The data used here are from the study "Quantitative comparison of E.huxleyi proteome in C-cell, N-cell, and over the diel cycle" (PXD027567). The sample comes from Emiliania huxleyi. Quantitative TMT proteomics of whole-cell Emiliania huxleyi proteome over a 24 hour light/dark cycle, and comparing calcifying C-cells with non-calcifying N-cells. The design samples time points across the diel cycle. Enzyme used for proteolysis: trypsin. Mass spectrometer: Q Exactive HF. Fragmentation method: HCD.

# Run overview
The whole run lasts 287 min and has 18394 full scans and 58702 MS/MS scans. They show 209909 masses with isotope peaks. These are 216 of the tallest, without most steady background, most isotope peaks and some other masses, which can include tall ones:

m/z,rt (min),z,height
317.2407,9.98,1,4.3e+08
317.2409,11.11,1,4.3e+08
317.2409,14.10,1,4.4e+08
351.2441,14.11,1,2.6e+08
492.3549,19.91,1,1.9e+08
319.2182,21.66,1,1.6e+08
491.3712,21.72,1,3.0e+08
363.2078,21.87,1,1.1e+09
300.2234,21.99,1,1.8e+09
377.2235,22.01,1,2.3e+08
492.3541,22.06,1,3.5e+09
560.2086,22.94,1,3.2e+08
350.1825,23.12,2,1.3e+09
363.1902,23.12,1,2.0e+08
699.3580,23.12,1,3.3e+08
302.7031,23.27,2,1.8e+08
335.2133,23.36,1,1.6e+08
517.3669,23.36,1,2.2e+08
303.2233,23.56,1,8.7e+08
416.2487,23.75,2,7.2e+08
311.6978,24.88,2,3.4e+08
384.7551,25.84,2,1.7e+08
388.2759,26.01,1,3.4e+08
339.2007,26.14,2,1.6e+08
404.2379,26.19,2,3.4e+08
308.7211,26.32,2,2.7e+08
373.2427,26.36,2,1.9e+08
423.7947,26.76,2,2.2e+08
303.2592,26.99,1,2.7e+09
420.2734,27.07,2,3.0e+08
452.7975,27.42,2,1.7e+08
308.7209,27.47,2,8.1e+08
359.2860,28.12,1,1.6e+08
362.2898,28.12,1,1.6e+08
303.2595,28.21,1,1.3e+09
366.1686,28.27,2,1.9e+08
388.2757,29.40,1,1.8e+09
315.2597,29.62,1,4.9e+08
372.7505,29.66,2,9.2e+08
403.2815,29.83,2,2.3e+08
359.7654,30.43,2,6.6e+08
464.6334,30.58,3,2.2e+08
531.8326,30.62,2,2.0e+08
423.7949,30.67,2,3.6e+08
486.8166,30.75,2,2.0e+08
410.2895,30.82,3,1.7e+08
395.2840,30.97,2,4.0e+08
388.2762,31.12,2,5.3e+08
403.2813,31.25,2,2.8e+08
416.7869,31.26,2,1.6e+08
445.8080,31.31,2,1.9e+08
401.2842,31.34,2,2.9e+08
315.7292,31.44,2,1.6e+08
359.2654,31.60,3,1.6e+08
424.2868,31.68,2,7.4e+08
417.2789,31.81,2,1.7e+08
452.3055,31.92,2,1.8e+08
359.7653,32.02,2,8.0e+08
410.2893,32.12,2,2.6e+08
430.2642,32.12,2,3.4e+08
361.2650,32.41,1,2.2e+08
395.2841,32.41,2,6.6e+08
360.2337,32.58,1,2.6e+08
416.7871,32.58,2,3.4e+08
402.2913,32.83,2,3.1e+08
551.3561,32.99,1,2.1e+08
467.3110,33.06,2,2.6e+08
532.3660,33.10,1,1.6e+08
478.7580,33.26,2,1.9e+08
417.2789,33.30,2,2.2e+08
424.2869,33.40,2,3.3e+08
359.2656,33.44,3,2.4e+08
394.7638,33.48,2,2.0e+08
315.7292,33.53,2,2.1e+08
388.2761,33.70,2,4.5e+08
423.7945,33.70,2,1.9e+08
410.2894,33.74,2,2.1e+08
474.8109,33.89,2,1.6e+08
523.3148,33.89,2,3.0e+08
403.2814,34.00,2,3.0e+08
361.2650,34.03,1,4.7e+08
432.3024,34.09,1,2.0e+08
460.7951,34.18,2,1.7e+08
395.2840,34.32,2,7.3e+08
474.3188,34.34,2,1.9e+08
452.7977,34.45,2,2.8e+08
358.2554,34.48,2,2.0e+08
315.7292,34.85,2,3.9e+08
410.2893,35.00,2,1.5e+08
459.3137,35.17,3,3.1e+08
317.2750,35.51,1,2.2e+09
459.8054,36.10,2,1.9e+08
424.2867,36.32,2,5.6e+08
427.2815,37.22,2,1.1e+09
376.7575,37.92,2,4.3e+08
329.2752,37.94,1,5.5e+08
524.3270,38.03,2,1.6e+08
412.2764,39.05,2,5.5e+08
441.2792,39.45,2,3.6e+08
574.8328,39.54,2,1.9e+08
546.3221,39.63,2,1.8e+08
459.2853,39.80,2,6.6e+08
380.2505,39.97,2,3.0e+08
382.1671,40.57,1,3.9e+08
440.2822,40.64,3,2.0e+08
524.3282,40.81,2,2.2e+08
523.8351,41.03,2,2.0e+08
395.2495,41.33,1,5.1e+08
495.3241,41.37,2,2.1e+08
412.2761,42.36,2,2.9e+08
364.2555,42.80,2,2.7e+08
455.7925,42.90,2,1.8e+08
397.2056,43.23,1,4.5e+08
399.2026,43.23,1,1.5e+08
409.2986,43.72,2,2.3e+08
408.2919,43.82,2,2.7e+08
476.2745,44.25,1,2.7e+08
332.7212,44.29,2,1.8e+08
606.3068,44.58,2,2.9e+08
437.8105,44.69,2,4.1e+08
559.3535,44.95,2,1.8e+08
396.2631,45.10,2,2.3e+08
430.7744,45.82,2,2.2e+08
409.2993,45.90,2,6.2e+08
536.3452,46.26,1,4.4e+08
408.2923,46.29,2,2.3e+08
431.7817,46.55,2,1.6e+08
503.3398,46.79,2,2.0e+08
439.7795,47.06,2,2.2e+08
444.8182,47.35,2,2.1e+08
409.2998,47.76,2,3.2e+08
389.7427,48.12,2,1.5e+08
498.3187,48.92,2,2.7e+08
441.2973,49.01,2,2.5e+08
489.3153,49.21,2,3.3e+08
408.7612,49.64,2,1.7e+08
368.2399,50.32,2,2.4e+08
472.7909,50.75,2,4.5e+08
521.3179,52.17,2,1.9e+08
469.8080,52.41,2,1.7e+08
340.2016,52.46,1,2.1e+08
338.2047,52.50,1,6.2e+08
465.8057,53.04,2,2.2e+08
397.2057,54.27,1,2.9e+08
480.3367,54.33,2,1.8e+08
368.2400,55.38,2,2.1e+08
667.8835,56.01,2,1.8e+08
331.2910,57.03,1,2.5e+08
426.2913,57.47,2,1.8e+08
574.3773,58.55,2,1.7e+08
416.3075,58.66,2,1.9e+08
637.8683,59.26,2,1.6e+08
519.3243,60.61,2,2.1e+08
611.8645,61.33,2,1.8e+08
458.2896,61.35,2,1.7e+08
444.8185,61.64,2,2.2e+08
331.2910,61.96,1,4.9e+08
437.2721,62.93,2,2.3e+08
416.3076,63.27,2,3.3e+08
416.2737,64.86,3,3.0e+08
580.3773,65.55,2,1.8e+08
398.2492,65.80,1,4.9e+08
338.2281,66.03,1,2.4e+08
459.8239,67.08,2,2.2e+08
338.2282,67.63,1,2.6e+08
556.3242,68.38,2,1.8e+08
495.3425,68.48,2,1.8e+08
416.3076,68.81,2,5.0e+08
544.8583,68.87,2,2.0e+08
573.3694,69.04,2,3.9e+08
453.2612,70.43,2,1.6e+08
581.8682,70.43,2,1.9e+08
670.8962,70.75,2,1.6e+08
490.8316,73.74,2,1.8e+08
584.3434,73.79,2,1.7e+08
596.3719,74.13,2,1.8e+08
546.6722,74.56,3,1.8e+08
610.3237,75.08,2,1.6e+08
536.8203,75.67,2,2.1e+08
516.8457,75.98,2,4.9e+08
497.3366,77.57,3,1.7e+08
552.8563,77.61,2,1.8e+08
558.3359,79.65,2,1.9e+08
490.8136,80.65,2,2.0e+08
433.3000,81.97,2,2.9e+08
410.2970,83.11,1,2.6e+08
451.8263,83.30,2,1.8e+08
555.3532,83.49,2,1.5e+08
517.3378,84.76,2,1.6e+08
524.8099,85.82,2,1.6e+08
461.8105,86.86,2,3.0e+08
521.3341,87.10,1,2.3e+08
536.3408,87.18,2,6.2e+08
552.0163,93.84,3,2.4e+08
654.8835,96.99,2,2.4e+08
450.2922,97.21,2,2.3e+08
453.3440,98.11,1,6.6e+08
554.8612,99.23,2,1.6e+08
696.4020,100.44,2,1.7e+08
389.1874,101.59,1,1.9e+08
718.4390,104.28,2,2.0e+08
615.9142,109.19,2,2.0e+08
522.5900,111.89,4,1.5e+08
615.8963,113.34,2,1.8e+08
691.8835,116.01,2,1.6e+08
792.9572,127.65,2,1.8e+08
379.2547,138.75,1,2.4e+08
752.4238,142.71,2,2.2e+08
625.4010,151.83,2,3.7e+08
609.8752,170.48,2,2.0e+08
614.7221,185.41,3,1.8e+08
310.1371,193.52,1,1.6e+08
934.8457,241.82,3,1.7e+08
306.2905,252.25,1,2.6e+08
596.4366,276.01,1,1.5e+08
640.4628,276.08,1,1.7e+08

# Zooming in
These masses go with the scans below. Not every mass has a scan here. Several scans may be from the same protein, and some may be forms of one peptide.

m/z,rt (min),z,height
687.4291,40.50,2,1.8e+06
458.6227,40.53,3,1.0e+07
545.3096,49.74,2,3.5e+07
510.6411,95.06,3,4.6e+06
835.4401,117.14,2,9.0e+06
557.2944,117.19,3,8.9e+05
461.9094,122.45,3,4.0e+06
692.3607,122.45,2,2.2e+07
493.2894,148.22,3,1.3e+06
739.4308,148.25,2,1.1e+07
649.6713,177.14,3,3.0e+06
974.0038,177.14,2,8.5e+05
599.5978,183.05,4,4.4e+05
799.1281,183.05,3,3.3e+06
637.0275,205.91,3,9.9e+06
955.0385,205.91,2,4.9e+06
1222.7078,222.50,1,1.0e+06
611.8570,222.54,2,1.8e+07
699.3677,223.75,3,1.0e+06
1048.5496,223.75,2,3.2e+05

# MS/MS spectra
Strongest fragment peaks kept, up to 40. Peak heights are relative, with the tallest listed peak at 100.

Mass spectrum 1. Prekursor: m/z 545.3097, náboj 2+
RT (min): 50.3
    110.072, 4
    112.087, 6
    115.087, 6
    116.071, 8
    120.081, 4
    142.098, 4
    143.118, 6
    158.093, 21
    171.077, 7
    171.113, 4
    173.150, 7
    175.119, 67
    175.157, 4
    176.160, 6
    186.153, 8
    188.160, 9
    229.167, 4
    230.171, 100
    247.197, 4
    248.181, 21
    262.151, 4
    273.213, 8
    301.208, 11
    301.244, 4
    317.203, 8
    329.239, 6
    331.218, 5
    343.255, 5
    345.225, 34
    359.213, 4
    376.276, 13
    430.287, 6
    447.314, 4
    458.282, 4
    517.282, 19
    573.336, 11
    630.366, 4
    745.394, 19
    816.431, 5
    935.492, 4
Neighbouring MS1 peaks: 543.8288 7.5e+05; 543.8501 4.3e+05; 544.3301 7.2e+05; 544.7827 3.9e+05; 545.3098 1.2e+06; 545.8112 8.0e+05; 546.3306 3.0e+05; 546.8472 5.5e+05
Ion assignments:
- 175.119: y1
- 345.225: y3
- 573.336: y5
- 301.208: b1
- 517.282: b3
- 630.366: b4
- 745.394: b5
- 816.431: b6
- 158.093: y1-NH3
- 273.213: a1
- 143.118: internal-AV-CO
- 171.113: internal-AV
- 112.087: imm R-NH3
- 230.171: cleaved tag
Potential peptides:
1. [+229.1629]-ATDLDAVR, probability 98%

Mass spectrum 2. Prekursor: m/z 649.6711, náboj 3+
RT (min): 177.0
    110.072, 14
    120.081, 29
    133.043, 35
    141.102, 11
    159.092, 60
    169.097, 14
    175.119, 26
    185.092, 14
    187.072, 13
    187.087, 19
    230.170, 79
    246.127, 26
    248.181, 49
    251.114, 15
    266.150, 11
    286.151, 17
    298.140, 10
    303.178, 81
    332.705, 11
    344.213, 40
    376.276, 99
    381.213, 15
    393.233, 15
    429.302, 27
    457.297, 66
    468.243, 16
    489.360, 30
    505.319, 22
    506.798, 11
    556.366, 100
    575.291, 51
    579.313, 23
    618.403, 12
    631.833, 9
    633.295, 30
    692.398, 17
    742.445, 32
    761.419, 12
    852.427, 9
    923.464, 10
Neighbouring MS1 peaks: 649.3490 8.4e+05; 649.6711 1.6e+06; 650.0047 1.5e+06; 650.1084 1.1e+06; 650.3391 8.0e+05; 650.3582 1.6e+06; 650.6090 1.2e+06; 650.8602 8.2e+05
Ion assignments:
- 175.119: y1
- 303.178: y2
- 633.295: y5
- 344.213: b1
- 457.297: b2
- 556.366: b3
- 742.445: b4
- 286.151: y2-NH3
- 429.302: a2
- 187.072: internal-GE
- 133.043: imm C(cam)
- 159.092: imm W
- 230.170: cleaved tag
Potential peptides:
1. [+229.1629]-NIVWIGEC[+57.0215]ISQDQR, probability 99%

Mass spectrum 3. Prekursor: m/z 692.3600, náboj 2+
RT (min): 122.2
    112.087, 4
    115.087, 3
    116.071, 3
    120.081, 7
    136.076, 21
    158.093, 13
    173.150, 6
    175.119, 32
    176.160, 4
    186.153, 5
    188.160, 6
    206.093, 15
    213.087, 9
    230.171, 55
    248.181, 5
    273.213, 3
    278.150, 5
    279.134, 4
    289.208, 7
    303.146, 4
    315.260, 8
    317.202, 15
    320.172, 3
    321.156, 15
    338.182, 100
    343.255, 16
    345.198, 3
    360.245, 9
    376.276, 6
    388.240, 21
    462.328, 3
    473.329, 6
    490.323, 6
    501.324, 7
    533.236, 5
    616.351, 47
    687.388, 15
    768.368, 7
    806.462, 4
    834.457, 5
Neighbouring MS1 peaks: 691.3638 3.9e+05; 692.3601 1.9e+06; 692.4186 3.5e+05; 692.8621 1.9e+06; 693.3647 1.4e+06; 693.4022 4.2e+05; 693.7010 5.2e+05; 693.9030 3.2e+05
Ion assignments:
- 175.119: y1
- 338.182: y2
- 768.368: y6
- 317.202: b1
- 388.240: b2
- 501.324: b3
- 616.351: b4
- 687.388: b5
- 834.457: b6
- 158.093: y1-NH3
- 320.172: y2-H2O
- 321.156: y2-NH3
- 533.236: y4-NH3
- 289.208: a1
- 360.245: a2
- 473.329: a3
- 806.462: a6
- 213.087: internal-PD
- 112.087: imm R-NH3
- 120.081: imm F
- 136.076: imm Y
- 230.171: cleaved tag
Potential peptides:
1. [+229.1629]-SAIDAFPDYR, probability 99%

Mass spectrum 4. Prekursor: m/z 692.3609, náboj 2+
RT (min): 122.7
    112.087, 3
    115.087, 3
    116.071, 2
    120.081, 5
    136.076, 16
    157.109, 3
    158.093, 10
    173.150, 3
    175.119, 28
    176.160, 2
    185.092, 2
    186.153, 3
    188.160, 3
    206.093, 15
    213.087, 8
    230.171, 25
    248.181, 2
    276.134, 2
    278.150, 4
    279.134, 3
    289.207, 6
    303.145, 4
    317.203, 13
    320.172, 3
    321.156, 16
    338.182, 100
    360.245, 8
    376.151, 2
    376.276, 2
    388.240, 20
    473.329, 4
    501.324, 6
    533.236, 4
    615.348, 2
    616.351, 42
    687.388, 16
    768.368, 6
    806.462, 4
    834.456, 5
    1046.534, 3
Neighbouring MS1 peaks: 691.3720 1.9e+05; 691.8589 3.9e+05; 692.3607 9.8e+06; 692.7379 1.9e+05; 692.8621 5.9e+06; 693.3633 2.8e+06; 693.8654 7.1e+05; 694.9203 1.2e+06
The same precursor as scan 3. Recurring here: scan 3's b2, b3, b4, b5, b6, y1, y2 and y6.
Ion assignments:
- 175.119: y1
- 338.182: y2
- 768.368: y6
- 317.203: b1
- 388.240: b2
- 501.324: b3
- 616.351: b4
- 687.388: b5
- 834.456: b6
- 1046.534: b8
- 157.109: y1-H2O
- 158.093: y1-NH3
- 320.172: y2-H2O
- 321.156: y2-NH3
- 533.236: y4-NH3
- 289.207: a1
- 360.245: a2
- 473.329: a3
- 806.462: a6
- 185.092: internal-PD-CO
- 213.087: internal-PD
- 376.151: internal-PDY
- 112.087: imm R-NH3
- 120.081: imm F
- 136.076: imm Y
- 230.171: cleaved tag
Potential peptides:
1. [+229.1629]-SAIDAFPDYR, probability 99%

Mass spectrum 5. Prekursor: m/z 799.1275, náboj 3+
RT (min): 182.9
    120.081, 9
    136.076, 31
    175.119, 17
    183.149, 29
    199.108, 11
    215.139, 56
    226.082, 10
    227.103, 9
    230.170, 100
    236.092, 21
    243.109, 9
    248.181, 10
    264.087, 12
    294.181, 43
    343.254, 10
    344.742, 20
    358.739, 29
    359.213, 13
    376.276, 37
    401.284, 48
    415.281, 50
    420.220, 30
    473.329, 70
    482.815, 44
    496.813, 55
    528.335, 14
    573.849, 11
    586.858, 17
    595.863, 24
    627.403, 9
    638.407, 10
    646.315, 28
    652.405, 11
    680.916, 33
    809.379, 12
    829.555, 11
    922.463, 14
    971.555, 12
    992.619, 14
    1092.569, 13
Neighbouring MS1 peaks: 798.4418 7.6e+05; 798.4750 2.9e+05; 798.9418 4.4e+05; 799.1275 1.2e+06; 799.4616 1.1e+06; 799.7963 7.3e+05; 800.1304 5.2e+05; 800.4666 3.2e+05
Ion assignments:
- 175.119: y1
- 420.220: y4
- 646.315: y6
- 809.379: y7
- 922.463: y8
- 1092.569: y10
- 359.213: b1
- 358.739: b2^2
- 829.555: b3
- 415.281: b3^2
- 992.619: b4
- 496.813: b4^2
- 595.863: b6^2
- 652.405: b7^2
- 680.916: b8^2
- 586.858: b6-H2O^2
- 136.076: imm Y
- 230.170: cleaved tag
Potential peptides:
1. [+229.1629]-EK[+229.1629]LYPTIGLLYPEGTSR, probability 99%

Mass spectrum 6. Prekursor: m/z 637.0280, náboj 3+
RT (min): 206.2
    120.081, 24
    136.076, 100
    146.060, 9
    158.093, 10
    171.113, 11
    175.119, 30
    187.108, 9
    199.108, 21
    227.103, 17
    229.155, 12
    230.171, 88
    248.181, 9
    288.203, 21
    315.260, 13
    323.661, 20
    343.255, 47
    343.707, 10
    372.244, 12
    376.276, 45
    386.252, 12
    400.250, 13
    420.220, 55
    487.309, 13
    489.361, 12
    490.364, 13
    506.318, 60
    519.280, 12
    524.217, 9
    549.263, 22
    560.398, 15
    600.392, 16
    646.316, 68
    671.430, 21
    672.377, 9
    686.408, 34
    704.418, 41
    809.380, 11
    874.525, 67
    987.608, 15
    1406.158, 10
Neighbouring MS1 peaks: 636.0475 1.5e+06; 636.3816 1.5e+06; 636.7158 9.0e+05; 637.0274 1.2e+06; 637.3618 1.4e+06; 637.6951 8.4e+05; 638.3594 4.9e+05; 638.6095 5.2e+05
Compared with scan 5, this peptide measures about 486.30 Da lighter. Recurring here: scan 5's y1, y4, y6 and y7. Shifted by that mass: that scan's b3 to 343.255 (b1 here), b4 to 506.318 (b2 here).
Ion assignments:
- 175.119: y1
- 420.220: y4
- 549.263: y5
- 646.316: y6
- 323.661: y6^2
- 809.380: y7
- 343.255: b1
- 506.318: b2
- 704.418: b4
- 874.525: b6
- 987.608: b7
- 158.093: y1-NH3
- 686.408: b4-H2O
- 315.260: a1
- 171.113: internal-IG
- 199.108: internal-PT
- 227.103: internal-PE
- 136.076: imm Y
- 230.171: cleaved tag
Potential peptides:
1. [+229.1629]-LYPTIGLLYPEGTSR, probability 99%

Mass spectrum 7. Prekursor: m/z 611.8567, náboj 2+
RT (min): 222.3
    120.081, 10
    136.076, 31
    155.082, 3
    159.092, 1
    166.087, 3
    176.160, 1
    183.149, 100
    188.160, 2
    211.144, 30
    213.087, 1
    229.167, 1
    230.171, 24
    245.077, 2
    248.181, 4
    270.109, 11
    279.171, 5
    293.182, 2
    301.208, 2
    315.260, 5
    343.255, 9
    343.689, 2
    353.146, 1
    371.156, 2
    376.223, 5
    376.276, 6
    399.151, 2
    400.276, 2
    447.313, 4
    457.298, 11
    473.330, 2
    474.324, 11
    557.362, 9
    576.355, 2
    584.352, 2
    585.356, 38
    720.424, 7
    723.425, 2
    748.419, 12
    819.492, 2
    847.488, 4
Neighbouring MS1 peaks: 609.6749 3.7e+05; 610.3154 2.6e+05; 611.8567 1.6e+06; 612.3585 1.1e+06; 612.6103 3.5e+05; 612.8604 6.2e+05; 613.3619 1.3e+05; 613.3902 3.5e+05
Ion assignments:
- 166.087: y1
- 279.171: y2
- 376.223: y3
- 343.255: b1
- 457.298: b2
- 585.356: b3
- 748.419: b4
- 847.488: b5
- 315.260: a1
- 557.362: a3
- 720.424: a4
- 819.492: a5
- 120.081: imm F
- 136.076: imm Y
- 230.171: cleaved tag
Potential peptides:
1. [+229.1629]-INQYVPIF, probability 99%

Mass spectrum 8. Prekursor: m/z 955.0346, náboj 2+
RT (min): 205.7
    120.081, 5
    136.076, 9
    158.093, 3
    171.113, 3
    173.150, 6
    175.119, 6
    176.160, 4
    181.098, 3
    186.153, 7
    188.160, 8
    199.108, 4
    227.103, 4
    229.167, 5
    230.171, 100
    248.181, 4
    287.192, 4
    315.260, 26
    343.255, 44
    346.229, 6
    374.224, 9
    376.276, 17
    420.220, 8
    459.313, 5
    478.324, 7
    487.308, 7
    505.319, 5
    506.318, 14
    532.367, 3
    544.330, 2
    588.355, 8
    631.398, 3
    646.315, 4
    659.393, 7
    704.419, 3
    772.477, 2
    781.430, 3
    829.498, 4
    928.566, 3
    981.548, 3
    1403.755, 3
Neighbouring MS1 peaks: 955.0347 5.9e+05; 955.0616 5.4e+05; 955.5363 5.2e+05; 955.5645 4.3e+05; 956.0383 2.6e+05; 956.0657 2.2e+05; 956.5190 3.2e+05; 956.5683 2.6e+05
The same neutral mass as scan 6, in a different charge state. Recurring here: scan 6's b1, b2, b4, y1, y4 and y6.
Ion assignments:
- 175.119: y1
- 420.220: y4
- 646.315: y6
- 1403.755: y13
- 343.255: b1
- 506.318: b2
- 704.419: b4
- 158.093: y1-NH3
- 315.260: a1
- 478.324: a2
- 136.076: imm Y
- 230.171: cleaved tag
Potential peptides:
1. [+229.1629]-LYPTIGLLYPEGTSR, probability 90%
Looks chimeric with: [+229.1629]-GSLTALGVTVFEEK[+229.1629], charge 2, m/z 955.06; its peaks: b2 374.224, y1 376.276, b3 487.308, y2 505.319, b4 588.355, b5 659.393, b6 772.477, y4 781.430, b7 829.498, b8 928.566, y6 981.548

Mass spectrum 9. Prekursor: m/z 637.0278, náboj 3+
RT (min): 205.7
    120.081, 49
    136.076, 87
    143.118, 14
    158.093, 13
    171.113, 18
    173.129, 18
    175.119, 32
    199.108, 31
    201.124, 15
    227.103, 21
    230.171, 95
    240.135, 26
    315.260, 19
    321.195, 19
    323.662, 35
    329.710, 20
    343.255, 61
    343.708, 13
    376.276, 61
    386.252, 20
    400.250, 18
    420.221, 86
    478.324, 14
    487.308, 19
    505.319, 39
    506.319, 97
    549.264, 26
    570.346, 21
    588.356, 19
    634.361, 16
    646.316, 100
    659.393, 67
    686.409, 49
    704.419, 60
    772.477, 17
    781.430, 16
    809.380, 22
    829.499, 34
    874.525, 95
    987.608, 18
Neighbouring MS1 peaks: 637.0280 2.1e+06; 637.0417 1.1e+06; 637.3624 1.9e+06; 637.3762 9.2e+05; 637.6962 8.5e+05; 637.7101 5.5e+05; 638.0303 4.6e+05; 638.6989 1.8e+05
Same precursor as scan 6. Recurring here: that scan's b6, b7, y1, y4, y5, y6, y6^2 and y7.
Ion assignments:
- 175.119: y1
- 420.221: y4
- 549.264: y5
- 646.316: y6
- 323.662: y6^2
- 809.380: y7
- 343.255: b1
- 506.319: b2
- 704.419: b4
- 874.525: b6
- 987.608: b7
- 158.093: y1-NH3
- 686.409: b4-H2O
- 315.260: a1
- 478.324: a2
- 143.118: internal-IG-CO
- 171.113: internal-IG
- 199.108: internal-PT
- 227.103: internal-PE
- 136.076: imm Y
- 230.171: cleaved tag
Potential peptides:
1. [+229.1629]-LYPTIGLLYPEGTSR, probability 99%
Looks chimeric with: [+229.1629]-GSLTALGVTVFEEK[+229.1629], charge 3, m/z 637.04; its peaks: y1 376.276, b3 487.308, y2 505.319, b4 588.356, y3 634.361, b5 659.393, b6 772.477, y4 781.430, b7 829.499

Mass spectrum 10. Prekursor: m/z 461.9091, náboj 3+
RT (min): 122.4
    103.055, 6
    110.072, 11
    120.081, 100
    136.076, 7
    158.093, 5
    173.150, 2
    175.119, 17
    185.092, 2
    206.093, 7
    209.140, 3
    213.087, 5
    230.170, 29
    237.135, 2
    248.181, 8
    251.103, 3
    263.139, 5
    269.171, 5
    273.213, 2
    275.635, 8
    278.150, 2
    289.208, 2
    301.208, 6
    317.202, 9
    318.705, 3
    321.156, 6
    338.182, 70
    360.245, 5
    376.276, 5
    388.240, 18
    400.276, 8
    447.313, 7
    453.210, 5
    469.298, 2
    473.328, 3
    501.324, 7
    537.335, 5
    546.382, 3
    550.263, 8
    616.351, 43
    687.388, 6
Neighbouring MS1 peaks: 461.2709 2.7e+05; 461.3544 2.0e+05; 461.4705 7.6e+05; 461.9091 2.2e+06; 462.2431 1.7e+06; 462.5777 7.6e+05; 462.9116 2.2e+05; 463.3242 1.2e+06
Same neutral mass as scan 3, at another charge and at about the same time. Shared peaks include scan 3's b1, b2, b3, b4, b5, y1 and y2.
Ion assignments:
- 175.119: y1
- 338.182: y2
- 453.210: y3
- 550.263: y4
- 275.635: y4^2
- 317.202: b1
- 388.240: b2
- 501.324: b3
- 616.351: b4
- 687.388: b5
- 158.093: y1-NH3
- 321.156: y2-NH3
- 289.208: a1
- 360.245: a2
- 473.328: a3
- 185.092: internal-PD-CO
- 213.087: internal-PD
- 120.081: imm F
- 136.076: imm Y
- 230.170: cleaved tag
Potential peptides:
1. [+229.1629]-SAIDAFPDYR, probability 99%

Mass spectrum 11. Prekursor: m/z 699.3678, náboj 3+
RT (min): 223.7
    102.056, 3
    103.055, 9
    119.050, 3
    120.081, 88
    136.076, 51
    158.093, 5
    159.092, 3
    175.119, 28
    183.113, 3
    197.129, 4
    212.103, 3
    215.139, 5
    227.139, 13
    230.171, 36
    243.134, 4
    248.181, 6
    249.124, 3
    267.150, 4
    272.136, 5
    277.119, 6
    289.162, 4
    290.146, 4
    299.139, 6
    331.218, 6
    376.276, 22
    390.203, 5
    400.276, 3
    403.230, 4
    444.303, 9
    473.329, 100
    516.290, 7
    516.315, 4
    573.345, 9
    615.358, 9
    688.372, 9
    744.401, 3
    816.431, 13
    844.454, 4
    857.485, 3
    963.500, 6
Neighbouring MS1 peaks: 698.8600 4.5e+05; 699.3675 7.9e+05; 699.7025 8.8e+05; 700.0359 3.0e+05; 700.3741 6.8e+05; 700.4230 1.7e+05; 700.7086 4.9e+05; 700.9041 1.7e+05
Ion assignments:
- 175.119: y1
- 289.162: y2
- 516.290: y4
- 615.358: y5
- 744.401: y6
- 857.485: y7
- 331.218: b1
- 444.303: b2
- 573.345: b3
- 688.372: b4
- 816.431: b5
- 963.500: b6
- 158.093: y1-NH3
- 272.136: y2-NH3
- 390.203: internal-FEL
- 102.056: imm E
- 120.081: imm F
- 230.171: cleaved tag
Potential peptides:
1. [+229.1629]-TIEDQFFELEVNLNR, probability 99%

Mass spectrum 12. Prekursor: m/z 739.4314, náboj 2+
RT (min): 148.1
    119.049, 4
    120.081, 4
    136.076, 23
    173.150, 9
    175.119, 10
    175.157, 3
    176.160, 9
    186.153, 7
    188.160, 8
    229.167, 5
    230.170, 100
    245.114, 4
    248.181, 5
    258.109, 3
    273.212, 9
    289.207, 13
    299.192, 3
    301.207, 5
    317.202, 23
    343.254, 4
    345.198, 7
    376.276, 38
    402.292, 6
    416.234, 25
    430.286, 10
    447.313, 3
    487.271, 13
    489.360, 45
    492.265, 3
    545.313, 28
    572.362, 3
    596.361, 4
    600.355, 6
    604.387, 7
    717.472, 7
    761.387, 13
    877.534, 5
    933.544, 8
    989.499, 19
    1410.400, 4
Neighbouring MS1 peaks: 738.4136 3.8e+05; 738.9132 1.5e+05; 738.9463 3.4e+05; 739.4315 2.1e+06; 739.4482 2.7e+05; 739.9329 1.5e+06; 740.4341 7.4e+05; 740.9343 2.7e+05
Ion assignments:
- 376.276: y1
- 489.360: y2
- 604.387: y3
- 717.472: y4
- 933.544: y6
- 317.202: b1
- 430.286: b2
- 545.313: b3
- 761.387: b5
- 989.499: b7
- 289.207: a1
- 402.292: a2
- 230.170: cleaved tag
Potential peptides:
1. [+229.1629]-SLDTDLDLK[+229.1629], probability 99%

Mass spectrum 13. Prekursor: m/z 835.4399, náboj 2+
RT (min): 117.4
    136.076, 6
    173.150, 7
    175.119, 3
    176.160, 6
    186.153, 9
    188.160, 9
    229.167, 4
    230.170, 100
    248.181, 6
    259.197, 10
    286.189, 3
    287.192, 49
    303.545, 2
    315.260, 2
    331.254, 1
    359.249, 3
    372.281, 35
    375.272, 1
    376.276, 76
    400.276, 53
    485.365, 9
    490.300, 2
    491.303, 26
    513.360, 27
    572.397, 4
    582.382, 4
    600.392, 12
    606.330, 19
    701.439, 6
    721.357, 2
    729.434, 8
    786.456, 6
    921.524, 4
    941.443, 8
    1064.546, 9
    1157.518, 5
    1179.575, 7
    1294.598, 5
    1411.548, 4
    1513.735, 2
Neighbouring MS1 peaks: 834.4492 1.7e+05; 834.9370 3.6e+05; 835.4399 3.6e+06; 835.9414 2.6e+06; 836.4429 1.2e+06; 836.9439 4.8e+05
Ion assignments:
- 376.276: y1
- 491.303: y2
- 606.330: y3
- 721.357: y4
- 941.443: y6
- 1157.518: y8
- 287.192: b1
- 400.276: b2
- 513.360: b3
- 600.392: b4
- 729.434: b5
- 786.456: b6
- 1064.546: b8
- 1179.575: b9
- 1294.598: b10
- 359.249: y1-NH3
- 582.382: b4-H2O
- 259.197: a1
- 372.281: a2
- 485.365: a3
- 572.397: a4
- 701.439: a5
- 136.076: imm Y
- 230.170: cleaved tag
Potential peptides:
1. [+229.1629]-GLLSEGYDDDK[+229.1629], probability 99%

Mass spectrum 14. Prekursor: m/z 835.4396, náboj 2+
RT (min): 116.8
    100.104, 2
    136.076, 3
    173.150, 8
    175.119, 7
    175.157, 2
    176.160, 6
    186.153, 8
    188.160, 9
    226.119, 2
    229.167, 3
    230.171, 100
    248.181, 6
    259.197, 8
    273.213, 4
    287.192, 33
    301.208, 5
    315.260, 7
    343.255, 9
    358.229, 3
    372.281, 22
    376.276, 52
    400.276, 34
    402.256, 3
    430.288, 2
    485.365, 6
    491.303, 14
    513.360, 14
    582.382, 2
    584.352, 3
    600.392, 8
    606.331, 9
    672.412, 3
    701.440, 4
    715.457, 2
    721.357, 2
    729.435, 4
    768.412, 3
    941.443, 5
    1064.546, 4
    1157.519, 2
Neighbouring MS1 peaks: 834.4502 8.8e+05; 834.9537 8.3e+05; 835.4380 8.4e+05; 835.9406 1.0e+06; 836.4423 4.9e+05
Same precursor as scan 13. The peaks in common include that scan's b5, b8, y1, y2, y3, y4, y6 and y8.
Ion assignments:
- 376.276: y1
- 491.303: y2
- 606.331: y3
- 721.357: y4
- 941.443: y6
- 1157.519: y8
- 287.192: b1
- 400.276: b2
- 513.360: b3
- 600.392: b4
- 729.435: b5
- 1064.546: b8
- 582.382: b4-H2O
- 259.197: a1
- 372.281: a2
- 485.365: a3
- 701.440: a5
- 136.076: imm Y
- 230.171: cleaved tag
Potential peptides:
1. [+229.1629]-GLLSEGYDDDK[+229.1629], probability 99%

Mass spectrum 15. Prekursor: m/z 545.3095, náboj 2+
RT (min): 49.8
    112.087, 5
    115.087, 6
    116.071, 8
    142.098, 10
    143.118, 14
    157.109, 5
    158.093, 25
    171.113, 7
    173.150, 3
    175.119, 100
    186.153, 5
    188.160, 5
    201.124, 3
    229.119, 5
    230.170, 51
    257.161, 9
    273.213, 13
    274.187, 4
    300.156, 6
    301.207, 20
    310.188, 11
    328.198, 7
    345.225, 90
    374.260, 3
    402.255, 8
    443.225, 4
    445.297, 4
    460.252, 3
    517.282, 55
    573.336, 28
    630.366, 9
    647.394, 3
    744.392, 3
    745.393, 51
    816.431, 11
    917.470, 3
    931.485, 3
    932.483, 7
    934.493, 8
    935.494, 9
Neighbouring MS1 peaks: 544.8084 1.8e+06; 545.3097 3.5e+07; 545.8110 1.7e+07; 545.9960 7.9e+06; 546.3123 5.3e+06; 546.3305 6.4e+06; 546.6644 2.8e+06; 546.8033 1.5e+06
The same precursor as scan 1. The peaks in common include scan 1's b1, b3, b4, b5, b6, y1, y3 and y5.
Ion assignments:
- 175.119: y1
- 274.187: y2
- 345.225: y3
- 460.252: y4
- 573.336: y5
- 301.207: b1
- 402.255: b2
- 517.282: b3
- 630.366: b4
- 745.393: b5
- 816.431: b6
- 157.109: y1-H2O
- 158.093: y1-NH3
- 257.161: y2-NH3
- 328.198: y3-NH3
- 443.225: y4-NH3
- 273.213: a1
- 374.260: a2
- 143.118: internal-AV-CO
- 171.113: internal-AV
- 201.124: internal-DL-CO
- 229.119: internal-DL
- 300.156: internal-LDA
- 112.087: imm R-NH3
- 230.170: cleaved tag
Potential peptides:
1. [+229.1629]-ATDLDAVR, probability 99%

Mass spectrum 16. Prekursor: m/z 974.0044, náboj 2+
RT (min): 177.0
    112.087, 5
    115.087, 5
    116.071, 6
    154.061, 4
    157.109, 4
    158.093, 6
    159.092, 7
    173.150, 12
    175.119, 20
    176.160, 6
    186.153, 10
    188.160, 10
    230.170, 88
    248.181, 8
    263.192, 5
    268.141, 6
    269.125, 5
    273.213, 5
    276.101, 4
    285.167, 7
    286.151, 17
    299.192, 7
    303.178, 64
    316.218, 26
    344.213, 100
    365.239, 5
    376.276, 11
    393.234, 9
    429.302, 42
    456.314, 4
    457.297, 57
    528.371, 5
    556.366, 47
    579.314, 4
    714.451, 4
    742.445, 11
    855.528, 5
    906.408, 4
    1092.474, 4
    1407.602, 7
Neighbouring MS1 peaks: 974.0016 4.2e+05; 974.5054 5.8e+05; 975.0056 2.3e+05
Same neutral mass as scan 2, in a different charge state and at about the same time. The peaks in common include that scan's b1, b2, b3, b4, y1 and y2.
Ion assignments:
- 175.119: y1
- 303.178: y2
- 906.408: y7
- 1092.474: y9
- 344.213: b1
- 457.297: b2
- 556.366: b3
- 742.445: b4
- 855.528: b5
- 157.109: y1-H2O
- 158.093: y1-NH3
- 285.167: y2-H2O
- 286.151: y2-NH3
- 316.218: a1
- 429.302: a2
- 528.371: a3
- 714.451: a4
- 112.087: imm R-NH3
- 159.092: imm W
- 230.170: cleaved tag
Potential peptides:
1. [+229.1629]-NIVWIGEC[+57.0215]ISQDQR, probability 99%

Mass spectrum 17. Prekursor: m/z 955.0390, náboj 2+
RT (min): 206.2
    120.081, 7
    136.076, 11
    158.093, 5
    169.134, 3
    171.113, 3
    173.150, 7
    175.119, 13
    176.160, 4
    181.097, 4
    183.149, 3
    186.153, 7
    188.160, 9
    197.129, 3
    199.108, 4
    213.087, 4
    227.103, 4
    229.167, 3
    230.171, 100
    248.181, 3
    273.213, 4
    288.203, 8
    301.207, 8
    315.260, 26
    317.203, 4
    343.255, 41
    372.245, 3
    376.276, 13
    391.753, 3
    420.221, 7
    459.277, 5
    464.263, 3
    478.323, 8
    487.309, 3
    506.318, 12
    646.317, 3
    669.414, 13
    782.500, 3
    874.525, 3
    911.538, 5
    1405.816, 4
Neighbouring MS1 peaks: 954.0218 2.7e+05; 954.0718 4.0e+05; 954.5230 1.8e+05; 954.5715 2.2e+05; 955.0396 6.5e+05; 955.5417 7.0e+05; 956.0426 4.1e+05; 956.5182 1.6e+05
The same neutral mass as scan 6, at another charge and at about the same time. Shared peaks include scan 6's b1, b2, b6, y1, y4 and y6.
Ion assignments:
- 175.119: y1
- 420.221: y4
- 646.317: y6
- 343.255: b1
- 506.318: b2
- 874.525: b6
- 158.093: y1-NH3
- 315.260: a1
- 478.323: a2
- 136.076: imm Y
- 230.171: cleaved tag
Potential peptides:
1. [+229.1629]-LYPTIGLLYPEGTSR, probability 90%

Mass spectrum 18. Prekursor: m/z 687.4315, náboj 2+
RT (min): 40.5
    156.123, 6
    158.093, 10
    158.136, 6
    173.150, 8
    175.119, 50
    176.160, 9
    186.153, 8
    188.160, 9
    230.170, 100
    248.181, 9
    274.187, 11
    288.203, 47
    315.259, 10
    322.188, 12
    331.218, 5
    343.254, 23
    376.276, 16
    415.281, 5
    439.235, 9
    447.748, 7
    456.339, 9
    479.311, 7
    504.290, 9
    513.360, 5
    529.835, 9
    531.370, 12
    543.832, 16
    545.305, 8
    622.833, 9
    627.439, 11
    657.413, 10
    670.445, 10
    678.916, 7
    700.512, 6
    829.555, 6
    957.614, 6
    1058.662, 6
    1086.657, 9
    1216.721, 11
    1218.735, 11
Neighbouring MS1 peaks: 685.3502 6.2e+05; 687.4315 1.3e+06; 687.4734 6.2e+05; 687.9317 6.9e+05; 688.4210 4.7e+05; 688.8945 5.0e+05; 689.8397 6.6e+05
Ion assignments:
- 175.119: y1
- 288.203: y2
- 545.305: y4
- 343.254: b1
- 700.512: b2
- 829.555: b3
- 957.614: b4
- 479.311: b4^2
- 1086.657: b5
- 543.832: b5^2
- 158.093: y1-NH3
- 315.259: a1
- 1058.662: a5
- 678.916: precursor-NH3^2
- 230.170: cleaved tag
Potential peptides:
1. [+229.1629]-LK[+229.1629]EQEIR, probability 99%

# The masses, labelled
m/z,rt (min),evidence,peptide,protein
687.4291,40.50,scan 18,[+229.1629]-LK[+229.1629]EQEIR,V-type proton ATPase subunit (A0A7S3W2B1)
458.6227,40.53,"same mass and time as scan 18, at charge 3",[+229.1629]-LK[+229.1629]EQEIR,V-type proton ATPase subunit (A0A7S3W2B1)
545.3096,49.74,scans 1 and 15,[+229.1629]-ATDLDAVR,V-type proton ATPase subunit (A0A7S3W2B1)
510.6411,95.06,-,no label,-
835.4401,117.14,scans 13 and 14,[+229.1629]-GLLSEGYDDDK[+229.1629],V-type proton ATPase subunit (A0A7S3W2B1)
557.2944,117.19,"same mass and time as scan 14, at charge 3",[+229.1629]-GLLSEGYDDDK[+229.1629],V-type proton ATPase subunit (A0A7S3W2B1)
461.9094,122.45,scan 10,[+229.1629]-SAIDAFPDYR,V-type proton ATPase subunit (A0A7S3W2B1)
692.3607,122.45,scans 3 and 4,[+229.1629]-SAIDAFPDYR,V-type proton ATPase subunit (A0A7S3W2B1)
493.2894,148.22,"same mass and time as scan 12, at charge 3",[+229.1629]-SLDTDLDLK[+229.1629],V-type proton ATPase subunit (A0A7S3W2B1)
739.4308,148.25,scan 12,[+229.1629]-SLDTDLDLK[+229.1629],V-type proton ATPase subunit (A0A7S3W2B1)
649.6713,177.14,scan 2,[+229.1629]-NIVWIGEC[+57.0215]ISQDQR,V-type proton ATPase subunit (A0A7S3W2B1)
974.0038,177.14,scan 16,[+229.1629]-NIVWIGEC[+57.0215]ISQDQR,V-type proton ATPase subunit (A0A7S3W2B1)
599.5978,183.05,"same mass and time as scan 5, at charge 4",[+229.1629]-EK[+229.1629]LYPTIGLLYPEGTSR,V-type proton ATPase subunit (A0A7S3W2B1)
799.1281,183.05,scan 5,[+229.1629]-EK[+229.1629]LYPTIGLLYPEGTSR,V-type proton ATPase subunit (A0A7S3W2B1)
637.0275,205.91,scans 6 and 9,[+229.1629]-LYPTIGLLYPEGTSR,V-type proton ATPase subunit (A0A7S3W2B1)
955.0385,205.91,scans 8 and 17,[+229.1629]-LYPTIGLLYPEGTSR,V-type proton ATPase subunit (A0A7S3W2B1)
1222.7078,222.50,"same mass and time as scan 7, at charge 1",[+229.1629]-INQYVPIF,V-type proton ATPase subunit (A0A7S3W2B1)
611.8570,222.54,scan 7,[+229.1629]-INQYVPIF,V-type proton ATPase subunit (A0A7S3W2B1)
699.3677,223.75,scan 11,[+229.1629]-TIEDQFFELEVNLNR,V-type proton ATPase subunit (A0A7S3W2B1)
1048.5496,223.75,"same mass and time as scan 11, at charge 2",[+229.1629]-TIEDQFFELEVNLNR,V-type proton ATPase subunit (A0A7S3W2B1)

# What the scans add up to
- Scans 1, 2, 3, 4, 5, 6, 7, 8, 9, 10, 11, 12, 13, 14, 15, 16, 17 and 18: 10 peptides of V-type proton ATPase subunit (EHUX00137_LOCUS5099, A0A7S3W2B1). These scans cover residues 251-259, 262-278, 282-325, 343-363 and 366-373 of its 373 residues.